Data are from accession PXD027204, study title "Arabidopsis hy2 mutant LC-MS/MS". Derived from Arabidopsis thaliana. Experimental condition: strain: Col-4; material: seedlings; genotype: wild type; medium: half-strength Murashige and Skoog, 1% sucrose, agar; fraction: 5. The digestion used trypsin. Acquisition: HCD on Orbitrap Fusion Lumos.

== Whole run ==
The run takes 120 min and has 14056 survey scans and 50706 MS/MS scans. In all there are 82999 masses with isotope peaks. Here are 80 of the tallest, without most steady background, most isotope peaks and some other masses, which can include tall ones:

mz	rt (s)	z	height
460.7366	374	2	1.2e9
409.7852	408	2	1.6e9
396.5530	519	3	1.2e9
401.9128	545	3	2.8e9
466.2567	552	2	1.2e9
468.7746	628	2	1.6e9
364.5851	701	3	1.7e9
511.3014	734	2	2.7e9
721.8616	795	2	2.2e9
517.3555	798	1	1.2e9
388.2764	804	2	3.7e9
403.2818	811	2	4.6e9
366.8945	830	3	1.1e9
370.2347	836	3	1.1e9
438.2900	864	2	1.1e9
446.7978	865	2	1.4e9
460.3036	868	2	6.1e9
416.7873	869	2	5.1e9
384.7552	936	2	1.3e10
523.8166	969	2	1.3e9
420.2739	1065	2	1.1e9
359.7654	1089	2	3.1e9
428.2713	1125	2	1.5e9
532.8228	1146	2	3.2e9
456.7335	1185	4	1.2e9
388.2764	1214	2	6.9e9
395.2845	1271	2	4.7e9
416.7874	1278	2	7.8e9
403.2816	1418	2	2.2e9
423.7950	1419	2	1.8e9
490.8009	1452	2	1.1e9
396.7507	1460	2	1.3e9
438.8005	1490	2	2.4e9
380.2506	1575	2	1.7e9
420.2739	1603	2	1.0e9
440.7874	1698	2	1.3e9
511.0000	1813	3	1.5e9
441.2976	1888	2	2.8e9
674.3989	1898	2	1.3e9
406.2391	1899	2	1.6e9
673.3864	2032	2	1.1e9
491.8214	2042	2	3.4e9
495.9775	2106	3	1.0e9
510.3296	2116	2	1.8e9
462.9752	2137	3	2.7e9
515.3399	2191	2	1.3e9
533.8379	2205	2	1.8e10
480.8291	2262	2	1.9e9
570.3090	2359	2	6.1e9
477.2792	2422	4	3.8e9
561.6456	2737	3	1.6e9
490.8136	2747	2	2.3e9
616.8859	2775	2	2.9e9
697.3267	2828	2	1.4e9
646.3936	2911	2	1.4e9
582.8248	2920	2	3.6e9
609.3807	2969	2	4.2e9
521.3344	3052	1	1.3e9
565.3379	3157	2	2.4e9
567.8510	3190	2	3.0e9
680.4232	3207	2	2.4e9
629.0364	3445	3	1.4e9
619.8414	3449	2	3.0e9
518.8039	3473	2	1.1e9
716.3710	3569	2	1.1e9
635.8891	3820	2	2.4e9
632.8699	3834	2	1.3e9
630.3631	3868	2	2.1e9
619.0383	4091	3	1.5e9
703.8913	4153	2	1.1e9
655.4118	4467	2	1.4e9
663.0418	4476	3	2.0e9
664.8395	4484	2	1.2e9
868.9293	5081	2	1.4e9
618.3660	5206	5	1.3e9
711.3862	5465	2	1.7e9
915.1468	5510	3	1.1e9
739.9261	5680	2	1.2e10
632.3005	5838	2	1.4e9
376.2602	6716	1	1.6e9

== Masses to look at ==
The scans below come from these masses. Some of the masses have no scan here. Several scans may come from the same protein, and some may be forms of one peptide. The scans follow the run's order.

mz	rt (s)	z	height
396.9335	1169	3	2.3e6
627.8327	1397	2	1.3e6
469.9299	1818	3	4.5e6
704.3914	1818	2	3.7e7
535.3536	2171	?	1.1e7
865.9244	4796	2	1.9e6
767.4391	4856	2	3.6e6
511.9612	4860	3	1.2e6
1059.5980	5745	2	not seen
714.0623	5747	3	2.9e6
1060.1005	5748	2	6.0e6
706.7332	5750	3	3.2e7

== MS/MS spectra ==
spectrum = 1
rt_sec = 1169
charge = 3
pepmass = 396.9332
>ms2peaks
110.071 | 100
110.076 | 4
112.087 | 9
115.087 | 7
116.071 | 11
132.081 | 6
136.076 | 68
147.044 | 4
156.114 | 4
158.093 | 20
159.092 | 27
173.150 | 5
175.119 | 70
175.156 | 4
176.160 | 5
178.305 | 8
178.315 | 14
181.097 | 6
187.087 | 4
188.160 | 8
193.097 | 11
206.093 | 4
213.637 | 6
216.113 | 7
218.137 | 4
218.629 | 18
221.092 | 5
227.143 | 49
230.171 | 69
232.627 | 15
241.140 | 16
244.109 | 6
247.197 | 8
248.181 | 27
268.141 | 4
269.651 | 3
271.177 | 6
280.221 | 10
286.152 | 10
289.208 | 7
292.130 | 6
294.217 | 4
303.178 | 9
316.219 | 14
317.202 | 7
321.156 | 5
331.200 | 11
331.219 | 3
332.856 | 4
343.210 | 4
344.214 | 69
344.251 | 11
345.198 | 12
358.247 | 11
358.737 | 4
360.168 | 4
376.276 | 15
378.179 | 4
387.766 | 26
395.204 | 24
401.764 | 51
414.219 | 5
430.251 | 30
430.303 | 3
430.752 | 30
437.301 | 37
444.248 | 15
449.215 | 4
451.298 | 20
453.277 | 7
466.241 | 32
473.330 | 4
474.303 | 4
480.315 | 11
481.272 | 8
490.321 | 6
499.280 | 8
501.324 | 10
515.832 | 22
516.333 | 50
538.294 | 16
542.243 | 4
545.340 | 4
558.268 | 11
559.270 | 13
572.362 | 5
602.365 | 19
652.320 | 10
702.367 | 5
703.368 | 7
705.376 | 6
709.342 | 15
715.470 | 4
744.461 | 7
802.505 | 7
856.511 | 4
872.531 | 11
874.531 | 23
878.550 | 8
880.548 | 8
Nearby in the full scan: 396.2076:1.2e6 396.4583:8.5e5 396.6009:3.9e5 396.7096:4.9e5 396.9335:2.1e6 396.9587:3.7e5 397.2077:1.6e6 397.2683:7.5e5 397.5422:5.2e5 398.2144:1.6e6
Matched peaks:
175.119  y1
474.303  y4
545.340  y5
602.365  y6
294.217  b1^2
358.247  b3^2
401.764  b4^2
451.298  b5^2
158.093  y1-NH3
271.177  y2-NH3
112.087  immonium R-NH3
230.171  intact tag
Best match: [+229.1629]-K[+229.1629]GASVIR (prob. 0.90)
Further peaks fit a co-eluting peptide: [+229.1629]-NHGWYQR [z=3] - y2 303.178, y3 466.241, b2 481.272, b3 538.294, y4 652.320, y5 709.342

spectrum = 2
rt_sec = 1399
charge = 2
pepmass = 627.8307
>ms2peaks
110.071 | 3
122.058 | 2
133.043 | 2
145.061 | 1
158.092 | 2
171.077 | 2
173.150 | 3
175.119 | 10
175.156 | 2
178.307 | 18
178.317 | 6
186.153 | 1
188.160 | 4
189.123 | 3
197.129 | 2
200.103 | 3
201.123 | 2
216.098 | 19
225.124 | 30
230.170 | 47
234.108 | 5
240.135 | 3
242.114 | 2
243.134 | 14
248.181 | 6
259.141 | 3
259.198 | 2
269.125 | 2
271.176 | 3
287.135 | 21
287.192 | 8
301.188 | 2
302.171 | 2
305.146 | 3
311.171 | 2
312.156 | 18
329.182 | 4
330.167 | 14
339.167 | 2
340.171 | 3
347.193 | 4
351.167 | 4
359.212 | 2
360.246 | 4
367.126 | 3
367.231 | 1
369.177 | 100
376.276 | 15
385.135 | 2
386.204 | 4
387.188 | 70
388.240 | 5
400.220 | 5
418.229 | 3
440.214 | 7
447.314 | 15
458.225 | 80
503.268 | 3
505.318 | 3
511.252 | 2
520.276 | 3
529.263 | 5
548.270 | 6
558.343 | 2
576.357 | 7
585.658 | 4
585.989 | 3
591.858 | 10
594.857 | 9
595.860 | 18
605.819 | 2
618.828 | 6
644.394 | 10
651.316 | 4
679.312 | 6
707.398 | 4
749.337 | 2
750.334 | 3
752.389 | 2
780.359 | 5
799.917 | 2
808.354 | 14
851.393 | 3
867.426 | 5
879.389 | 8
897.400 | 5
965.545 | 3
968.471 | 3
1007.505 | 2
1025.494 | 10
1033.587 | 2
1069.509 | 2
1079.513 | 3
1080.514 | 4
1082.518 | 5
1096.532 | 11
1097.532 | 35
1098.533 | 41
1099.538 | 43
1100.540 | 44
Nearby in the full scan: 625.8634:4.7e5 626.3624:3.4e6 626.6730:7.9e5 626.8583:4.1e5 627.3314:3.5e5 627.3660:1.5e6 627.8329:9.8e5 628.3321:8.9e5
Matched peaks:
376.276  y1
447.314  y2
576.357  y3
707.398  y4
867.426  y5
968.471  y6
287.192  b1
388.240  b2
548.270  b3
679.312  b4
808.354  b5
879.389  b6
558.343  y3-H2O
259.198  a1
360.246  a2
520.276  a3
651.316  a4
780.359  a5
851.393  a6
618.828  precursor-H2O^2
133.043  immonium C(cam)
230.170  intact tag
Best match: [+229.1629]-GTC[+57.0215]MEAK[+229.1629] (prob. 0.90)

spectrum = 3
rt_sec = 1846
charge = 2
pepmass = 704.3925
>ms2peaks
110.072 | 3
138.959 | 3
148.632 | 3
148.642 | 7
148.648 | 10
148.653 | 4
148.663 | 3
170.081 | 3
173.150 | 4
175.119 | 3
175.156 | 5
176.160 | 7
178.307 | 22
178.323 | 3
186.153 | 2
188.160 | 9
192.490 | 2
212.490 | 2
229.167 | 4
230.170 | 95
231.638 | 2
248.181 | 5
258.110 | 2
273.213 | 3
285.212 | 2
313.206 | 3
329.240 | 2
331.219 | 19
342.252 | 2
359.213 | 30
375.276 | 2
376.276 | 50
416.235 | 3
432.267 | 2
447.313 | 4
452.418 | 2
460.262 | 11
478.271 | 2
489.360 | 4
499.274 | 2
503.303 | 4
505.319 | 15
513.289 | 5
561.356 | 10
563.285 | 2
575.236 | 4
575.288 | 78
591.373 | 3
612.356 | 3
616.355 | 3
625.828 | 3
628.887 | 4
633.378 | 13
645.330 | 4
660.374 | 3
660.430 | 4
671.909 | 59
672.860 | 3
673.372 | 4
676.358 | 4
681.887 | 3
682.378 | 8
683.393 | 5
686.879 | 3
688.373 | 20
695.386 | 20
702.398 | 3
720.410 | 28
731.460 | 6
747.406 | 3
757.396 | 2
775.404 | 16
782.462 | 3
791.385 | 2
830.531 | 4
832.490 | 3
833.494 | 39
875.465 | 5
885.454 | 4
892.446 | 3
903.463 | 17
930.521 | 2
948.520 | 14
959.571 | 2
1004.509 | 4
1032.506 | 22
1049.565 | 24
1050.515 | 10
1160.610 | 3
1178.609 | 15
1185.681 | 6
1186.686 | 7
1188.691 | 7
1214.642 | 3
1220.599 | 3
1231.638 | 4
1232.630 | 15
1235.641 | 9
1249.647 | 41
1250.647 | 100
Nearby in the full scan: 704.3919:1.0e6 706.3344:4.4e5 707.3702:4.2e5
Matched peaks:
376.276  y1
505.319  y2
633.378  y3
720.410  y4
833.494  y5
948.520  y6
1049.565  y7
359.213  b1
460.262  b2
575.288  b3
688.373  b4
775.404  b5
903.463  b6
1032.506  b7
616.355  y3-NH3
702.398  y4-H2O
757.396  b5-H2O
885.454  b6-H2O
331.219  a1
432.267  a2
660.374  a4
747.406  a5
875.465  a6
1004.509  a7
695.386  precursor-H2O^2
258.110  internal QE
230.170  intact tag
Best match: [+229.1629]-ETDLSQEK[+229.1629] (prob. 0.99)

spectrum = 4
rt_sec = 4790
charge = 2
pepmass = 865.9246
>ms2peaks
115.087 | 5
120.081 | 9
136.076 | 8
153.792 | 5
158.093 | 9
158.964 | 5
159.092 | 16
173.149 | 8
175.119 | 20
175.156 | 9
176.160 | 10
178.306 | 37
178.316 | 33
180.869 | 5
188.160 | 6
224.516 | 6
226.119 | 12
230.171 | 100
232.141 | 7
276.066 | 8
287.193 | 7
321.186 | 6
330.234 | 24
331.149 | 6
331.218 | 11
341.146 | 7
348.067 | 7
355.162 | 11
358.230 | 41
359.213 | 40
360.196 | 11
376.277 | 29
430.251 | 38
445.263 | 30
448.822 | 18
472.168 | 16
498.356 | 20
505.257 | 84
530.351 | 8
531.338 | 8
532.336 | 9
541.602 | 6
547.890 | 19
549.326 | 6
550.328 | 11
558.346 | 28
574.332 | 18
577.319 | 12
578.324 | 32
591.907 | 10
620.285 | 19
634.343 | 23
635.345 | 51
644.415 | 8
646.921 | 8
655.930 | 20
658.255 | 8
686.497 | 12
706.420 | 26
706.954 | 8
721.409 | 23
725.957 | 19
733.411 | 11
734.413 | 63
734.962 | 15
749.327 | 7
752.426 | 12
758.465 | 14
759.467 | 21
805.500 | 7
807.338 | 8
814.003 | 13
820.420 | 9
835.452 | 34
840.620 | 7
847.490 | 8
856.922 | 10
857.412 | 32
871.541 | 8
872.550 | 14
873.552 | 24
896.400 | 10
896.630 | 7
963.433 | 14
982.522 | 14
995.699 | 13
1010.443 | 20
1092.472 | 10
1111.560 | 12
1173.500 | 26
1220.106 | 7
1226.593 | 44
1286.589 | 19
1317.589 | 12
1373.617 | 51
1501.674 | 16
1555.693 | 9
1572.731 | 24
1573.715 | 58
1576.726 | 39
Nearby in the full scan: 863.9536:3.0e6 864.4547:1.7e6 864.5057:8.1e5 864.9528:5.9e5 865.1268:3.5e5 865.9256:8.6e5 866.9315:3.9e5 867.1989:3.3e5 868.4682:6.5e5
Matched peaks:
175.119  y1
232.141  y2
505.257  y4
620.285  y5
749.327  y6
896.400  y7
1010.443  y8
1173.500  y9
1286.589  y10
1373.617  y11
358.230  b1
445.263  b2
558.346  b3
721.409  b4
835.452  b5
982.522  b6
1111.560  b7
1226.593  b8
158.093  y1-NH3
330.234  a1
530.351  a3
856.922  precursor-H2O^2
857.412  precursor-NH3^2
120.081  immonium F
136.076  immonium Y
230.171  intact tag
Best match: [+229.1629]-QSLYNFEDC[+57.0215]LGR (prob. 0.99)

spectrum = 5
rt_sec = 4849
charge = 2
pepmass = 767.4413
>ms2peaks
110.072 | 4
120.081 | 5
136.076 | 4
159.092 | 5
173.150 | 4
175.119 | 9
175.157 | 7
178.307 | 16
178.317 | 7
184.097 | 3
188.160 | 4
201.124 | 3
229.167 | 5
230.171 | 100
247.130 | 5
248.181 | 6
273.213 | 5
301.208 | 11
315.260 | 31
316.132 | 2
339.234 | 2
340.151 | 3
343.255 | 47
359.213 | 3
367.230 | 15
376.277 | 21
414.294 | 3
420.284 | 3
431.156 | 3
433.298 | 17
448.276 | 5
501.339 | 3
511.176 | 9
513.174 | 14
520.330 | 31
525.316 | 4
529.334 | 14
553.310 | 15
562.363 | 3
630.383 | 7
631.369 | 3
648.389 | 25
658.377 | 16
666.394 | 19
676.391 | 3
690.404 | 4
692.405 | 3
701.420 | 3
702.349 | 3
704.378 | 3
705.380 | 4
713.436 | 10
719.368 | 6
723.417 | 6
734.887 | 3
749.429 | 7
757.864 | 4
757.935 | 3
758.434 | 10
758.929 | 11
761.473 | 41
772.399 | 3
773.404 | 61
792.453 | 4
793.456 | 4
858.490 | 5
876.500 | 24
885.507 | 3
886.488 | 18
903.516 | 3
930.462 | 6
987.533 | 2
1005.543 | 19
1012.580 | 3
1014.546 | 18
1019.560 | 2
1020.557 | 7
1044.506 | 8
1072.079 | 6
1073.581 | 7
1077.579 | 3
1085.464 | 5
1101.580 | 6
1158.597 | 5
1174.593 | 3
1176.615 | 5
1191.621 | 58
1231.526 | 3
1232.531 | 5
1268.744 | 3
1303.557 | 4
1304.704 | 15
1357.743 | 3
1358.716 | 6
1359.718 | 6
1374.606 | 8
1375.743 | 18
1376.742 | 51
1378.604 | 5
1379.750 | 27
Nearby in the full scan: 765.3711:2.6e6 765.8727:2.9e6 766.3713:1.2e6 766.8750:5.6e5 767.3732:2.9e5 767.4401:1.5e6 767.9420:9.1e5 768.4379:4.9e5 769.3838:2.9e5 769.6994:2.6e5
Matched peaks:
376.277  y1
433.298  y2
520.330  y3
648.389  y4
761.473  y5
876.500  y6
1005.543  y7
1191.621  y8
343.255  b1
529.334  b2
658.377  b3
773.404  b4
886.488  b5
1014.546  b6
1101.580  b7
1158.597  b8
858.490  y6-H2O
987.533  y7-H2O
1174.593  y8-NH3
315.260  a1
501.339  a2
630.383  a3
1073.581  a7
758.434  precursor-H2O^2
758.929  precursor-NH3^2
316.132  internal WE
431.156  internal WED
159.092  immonium W
230.171  intact tag
Best match: [+229.1629]-IWEDIQSGK[+229.1629] (prob. 0.99)

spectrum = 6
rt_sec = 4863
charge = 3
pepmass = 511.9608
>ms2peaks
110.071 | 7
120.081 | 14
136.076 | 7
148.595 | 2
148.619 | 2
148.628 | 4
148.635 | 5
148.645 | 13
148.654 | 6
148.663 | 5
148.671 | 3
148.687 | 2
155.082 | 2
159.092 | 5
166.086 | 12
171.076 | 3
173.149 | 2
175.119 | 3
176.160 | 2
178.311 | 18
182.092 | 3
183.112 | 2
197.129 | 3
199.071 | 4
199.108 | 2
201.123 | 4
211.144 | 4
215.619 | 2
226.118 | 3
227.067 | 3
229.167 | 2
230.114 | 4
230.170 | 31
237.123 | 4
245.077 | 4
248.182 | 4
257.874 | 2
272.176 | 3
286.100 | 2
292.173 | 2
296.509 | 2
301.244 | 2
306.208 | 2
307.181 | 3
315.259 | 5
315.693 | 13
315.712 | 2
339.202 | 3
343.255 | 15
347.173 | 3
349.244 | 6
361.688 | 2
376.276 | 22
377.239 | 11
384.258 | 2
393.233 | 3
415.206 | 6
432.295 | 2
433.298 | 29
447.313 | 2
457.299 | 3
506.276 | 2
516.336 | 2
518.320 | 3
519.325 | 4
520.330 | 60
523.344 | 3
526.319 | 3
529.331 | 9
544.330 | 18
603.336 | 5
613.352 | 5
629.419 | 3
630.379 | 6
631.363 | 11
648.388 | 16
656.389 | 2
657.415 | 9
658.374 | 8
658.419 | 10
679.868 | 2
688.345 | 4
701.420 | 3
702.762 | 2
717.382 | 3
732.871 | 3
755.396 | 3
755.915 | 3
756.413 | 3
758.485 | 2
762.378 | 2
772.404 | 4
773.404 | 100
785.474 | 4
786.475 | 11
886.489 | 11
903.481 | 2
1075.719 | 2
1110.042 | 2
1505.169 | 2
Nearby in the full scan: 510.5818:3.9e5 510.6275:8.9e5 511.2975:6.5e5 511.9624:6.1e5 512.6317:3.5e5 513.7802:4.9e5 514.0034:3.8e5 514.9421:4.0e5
Same neutral mass as scan 5, in a different charge state and at about the same time. Shared peaks include scan 5's b2, b3, b4, b5, y1, y2, y3 and y4.
Matched peaks:
376.276  y1
433.298  y2
520.330  y3
648.388  y4
343.255  b1
529.331  b2
658.374  b3
773.404  b4
886.489  b5
631.363  y4-NH3
315.693  y4-H2O^2
755.396  b4-H2O
315.259  a1
630.379  a3
227.067  internal ED-H2O
245.077  internal ED
159.092  immonium W
230.170  intact tag
Best match: [+229.1629]-IWEDIQSGK[+229.1629] (prob. 0.99)

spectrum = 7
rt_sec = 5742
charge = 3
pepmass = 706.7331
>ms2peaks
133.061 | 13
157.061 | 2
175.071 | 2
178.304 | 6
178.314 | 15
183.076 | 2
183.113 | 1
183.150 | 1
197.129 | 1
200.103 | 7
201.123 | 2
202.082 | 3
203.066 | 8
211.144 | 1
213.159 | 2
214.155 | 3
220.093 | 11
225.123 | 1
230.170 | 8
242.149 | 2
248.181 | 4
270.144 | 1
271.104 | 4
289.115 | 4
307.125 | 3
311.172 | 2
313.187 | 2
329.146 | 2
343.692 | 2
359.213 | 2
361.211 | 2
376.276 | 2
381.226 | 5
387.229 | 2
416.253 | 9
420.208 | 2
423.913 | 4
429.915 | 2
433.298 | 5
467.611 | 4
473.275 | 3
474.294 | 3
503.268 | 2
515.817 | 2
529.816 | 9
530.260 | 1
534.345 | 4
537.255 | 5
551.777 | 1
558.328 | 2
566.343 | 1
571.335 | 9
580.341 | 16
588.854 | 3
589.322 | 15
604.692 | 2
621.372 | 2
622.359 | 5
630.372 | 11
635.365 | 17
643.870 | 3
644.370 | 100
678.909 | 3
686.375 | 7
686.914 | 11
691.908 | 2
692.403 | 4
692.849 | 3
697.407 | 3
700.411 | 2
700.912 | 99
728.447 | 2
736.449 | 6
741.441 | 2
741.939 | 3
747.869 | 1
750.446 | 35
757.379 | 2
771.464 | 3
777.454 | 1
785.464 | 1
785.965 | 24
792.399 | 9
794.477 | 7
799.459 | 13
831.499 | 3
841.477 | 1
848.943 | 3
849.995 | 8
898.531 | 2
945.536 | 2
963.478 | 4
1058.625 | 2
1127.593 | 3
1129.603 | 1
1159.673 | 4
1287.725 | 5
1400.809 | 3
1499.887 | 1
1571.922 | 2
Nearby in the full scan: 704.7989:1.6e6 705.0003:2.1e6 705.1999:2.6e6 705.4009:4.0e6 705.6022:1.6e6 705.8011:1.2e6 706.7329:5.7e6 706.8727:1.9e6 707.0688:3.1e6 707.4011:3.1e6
Matched peaks:
133.061  y1
220.093  y2
307.125  y3
420.208  y4
831.499  b3
416.253  b3^2
945.536  b4
473.275  b4^2
1058.625  b5
529.816  b5^2
1159.673  b6
580.341  b6^2
1287.725  b7
644.370  b7^2
1400.809  b8
700.912  b8^2
1499.887  b9
750.446  b9^2
785.965  b10^2
849.995  b11^2
202.082  y2-H2O
203.066  y2-NH3
289.115  y3-H2O
530.260  y5-H2O
571.335  b6-H2O^2
635.365  b7-H2O^2
691.908  b8-H2O^2
692.403  b8-NH3^2
741.441  b9-H2O^2
741.939  b9-NH3^2
777.454  b10-NH3^2
841.477  b11-NH3^2
157.061  internal SS-H2O
175.071  internal SS
183.113  internal LS-H2O
200.103  internal AQ
201.123  internal LS
213.159  internal LV
214.155  internal QL-CO
242.149  internal QL
313.187  internal AQL
230.170  intact tag
Best match: [+229.1629]-K[+229.1629]EDNLTQLVAQLSSN (prob. 0.99)

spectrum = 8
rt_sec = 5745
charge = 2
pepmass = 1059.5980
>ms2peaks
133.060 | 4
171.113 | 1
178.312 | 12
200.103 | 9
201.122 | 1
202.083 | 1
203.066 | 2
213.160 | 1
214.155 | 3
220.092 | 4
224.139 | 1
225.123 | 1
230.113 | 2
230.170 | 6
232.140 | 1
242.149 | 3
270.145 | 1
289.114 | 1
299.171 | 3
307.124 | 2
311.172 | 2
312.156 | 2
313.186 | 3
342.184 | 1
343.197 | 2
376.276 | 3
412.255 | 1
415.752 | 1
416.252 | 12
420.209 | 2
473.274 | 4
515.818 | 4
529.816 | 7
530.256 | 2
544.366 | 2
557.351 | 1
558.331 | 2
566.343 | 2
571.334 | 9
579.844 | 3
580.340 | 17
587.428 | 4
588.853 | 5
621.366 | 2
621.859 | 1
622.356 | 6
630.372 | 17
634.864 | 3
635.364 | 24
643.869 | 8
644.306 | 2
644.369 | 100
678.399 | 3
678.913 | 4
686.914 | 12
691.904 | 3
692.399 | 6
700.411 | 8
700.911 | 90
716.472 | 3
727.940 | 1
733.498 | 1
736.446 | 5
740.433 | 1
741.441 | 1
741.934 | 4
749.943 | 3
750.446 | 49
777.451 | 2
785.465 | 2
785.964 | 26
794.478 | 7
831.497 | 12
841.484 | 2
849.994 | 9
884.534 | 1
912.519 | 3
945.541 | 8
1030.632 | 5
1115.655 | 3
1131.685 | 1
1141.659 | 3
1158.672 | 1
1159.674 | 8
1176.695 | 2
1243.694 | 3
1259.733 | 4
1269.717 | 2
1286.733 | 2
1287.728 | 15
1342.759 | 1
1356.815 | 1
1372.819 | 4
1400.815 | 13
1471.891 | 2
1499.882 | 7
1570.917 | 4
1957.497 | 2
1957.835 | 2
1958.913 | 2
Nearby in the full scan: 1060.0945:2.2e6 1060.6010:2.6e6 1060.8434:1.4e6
The same neutral mass as scan 7, at another charge and at about the same time. The peaks in common include that scan's b9, b9^2, b10^2, b11^2, y1, y2, y3 and y4.
Matched peaks:
133.060  y1
220.092  y2
307.124  y3
420.209  y4
587.428  b1
716.472  b2
831.497  b3
945.541  b4
1159.674  b6
1287.728  b7
644.369  b7^2
1400.815  b8
700.911  b8^2
1499.882  b9
750.446  b9^2
1570.917  b10
785.964  b10^2
849.994  b11^2
202.083  y2-H2O
203.066  y2-NH3
289.114  y3-H2O
530.256  y5-H2O
1141.659  b6-H2O
1269.717  b7-H2O
635.364  b7-H2O^2
691.904  b8-H2O^2
692.399  b8-NH3^2
741.441  b9-H2O^2
741.934  b9-NH3^2
777.451  b10-NH3^2
841.484  b11-NH3^2
1131.685  a6
1259.733  a7
1372.819  a8
1471.891  a9
171.113  internal VA
200.103  internal AQ
201.122  internal LS
213.160  internal LV
214.155  internal QL-CO
230.113  internal TQ
242.149  internal QL
299.171  internal VAQ
313.186  internal AQL
343.197  internal LTQ
412.255  internal QLVA
230.170  intact tag
Best match: [+229.1629]-K[+229.1629]EDNLTQLVAQLSSN (prob. 0.99)

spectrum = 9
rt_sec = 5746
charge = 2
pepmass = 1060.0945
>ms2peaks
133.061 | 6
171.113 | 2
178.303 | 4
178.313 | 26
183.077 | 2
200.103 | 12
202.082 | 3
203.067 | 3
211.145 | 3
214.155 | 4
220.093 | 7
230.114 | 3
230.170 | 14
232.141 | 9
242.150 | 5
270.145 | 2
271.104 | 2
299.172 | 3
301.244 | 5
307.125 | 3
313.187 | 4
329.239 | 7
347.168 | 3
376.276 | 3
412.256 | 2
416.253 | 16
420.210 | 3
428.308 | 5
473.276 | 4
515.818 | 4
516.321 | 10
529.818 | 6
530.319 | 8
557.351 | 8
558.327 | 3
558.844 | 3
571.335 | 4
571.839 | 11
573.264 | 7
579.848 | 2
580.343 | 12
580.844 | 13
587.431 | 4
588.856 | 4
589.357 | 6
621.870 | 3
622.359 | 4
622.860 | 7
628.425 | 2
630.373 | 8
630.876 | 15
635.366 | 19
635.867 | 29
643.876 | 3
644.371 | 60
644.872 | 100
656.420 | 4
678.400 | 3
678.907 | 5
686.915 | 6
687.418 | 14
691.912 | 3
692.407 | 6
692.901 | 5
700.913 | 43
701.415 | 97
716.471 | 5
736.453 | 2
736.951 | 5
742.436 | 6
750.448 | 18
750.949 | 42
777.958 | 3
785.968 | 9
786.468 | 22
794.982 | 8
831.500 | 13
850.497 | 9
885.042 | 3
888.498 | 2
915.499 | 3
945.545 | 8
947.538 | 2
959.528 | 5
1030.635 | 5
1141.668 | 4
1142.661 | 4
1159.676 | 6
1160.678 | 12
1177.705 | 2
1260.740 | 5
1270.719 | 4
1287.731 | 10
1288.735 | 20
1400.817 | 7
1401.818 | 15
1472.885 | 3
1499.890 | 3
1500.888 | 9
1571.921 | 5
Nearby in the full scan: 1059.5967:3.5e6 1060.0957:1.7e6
Matched peaks:
133.061  y1
220.093  y2
307.125  y3
420.210  y4
959.528  y9
587.431  b1
716.471  b2
831.500  b3
945.545  b4
1159.676  b6
1287.731  b7
644.371  b7^2
1400.817  b8
700.913  b8^2
1499.890  b9
750.448  b9^2
785.968  b10^2
202.082  y2-H2O
203.067  y2-NH3
1141.668  b6-H2O
1142.661  b6-NH3
1270.719  b7-NH3
635.366  b7-H2O^2
691.912  b8-H2O^2
692.407  b8-NH3^2
299.172  internal VAQ
313.187  internal AQL
412.256  internal QLVA
230.170  intact tag
635.867  b7-H2O^2 M+1
644.872  b7^2 M+1
701.415  b8^2 M+1
750.949  b9^2 M+1
786.468  b10^2 M+1
1160.678  b6 M+1
1288.735  b7 M+1
1401.818  b8 M+1
1500.888  b9 M+1
Best match: [+229.1629]-K[+229.1629]EDNLTQLVAQLSSN picked at isotope +1 (prob. 0.95)

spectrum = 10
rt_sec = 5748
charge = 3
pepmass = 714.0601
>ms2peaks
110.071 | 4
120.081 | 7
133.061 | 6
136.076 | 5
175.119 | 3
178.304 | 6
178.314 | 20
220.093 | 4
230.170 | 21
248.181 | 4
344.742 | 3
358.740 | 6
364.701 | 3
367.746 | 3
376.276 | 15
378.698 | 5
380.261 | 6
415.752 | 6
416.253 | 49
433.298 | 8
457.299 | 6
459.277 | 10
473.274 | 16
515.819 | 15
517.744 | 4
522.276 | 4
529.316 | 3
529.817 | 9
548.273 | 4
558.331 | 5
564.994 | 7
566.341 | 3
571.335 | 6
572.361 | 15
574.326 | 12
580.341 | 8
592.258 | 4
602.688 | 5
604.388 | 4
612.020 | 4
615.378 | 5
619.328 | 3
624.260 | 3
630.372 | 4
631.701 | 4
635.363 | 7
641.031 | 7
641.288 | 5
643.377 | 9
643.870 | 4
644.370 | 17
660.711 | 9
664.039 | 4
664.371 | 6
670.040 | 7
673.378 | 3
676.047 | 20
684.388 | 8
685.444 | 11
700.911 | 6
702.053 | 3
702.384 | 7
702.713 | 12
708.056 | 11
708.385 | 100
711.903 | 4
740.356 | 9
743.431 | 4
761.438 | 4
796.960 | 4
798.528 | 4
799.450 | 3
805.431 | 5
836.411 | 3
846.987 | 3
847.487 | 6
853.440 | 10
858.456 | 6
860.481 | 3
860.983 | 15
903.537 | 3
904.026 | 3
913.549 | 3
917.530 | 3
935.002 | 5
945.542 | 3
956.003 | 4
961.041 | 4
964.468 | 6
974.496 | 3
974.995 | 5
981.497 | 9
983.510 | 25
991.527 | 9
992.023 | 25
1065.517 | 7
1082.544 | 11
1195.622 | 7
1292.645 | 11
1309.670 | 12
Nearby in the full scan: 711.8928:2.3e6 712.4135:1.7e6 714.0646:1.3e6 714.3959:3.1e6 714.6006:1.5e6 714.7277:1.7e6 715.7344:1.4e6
Matched peaks: no ion series assigned
Best match: unknown

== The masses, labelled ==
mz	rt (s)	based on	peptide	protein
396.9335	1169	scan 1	[+229.1629]-K[+229.1629]GASVIR	APM1
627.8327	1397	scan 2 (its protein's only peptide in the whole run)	[+229.1629]-GTC[+57.0215]MEAK[+229.1629]	CRSP (rests on one peptide)
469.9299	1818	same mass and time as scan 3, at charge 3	[+229.1629]-ETDLSQEK[+229.1629]	APM1
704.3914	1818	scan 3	[+229.1629]-ETDLSQEK[+229.1629]	APM1
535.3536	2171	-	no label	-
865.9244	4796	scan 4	[+229.1629]-QSLYNFEDC[+57.0215]LGR	ATG7
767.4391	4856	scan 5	[+229.1629]-IWEDIQSGK[+229.1629]	ATG7
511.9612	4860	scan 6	[+229.1629]-IWEDIQSGK[+229.1629]	ATG7
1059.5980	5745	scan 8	[+229.1629]-K[+229.1629]EDNLTQLVAQLSSN	APM1
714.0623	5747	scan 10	no label	-
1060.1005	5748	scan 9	[+229.1629]-K[+229.1629]EDNLTQLVAQLSSN picked at isotope +1	APM1
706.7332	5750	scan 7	[+229.1629]-K[+229.1629]EDNLTQLVAQLSSN	APM1

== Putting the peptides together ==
- Scans 1, 3, 7, 8 and 9: 3 peptides of Aminopeptidase M1 (APM1, Q8VZH2). These scans cover residues 394-400, 734-741 and 865-879 of its 879 residues.
- Scans 4, 5 and 6: 2 peptides of Ubiquitin-like modifier-activating enzyme atg7 (ATG7, Q94CD5). These scans cover residues 118-126 and 400-411 of its 697 residues.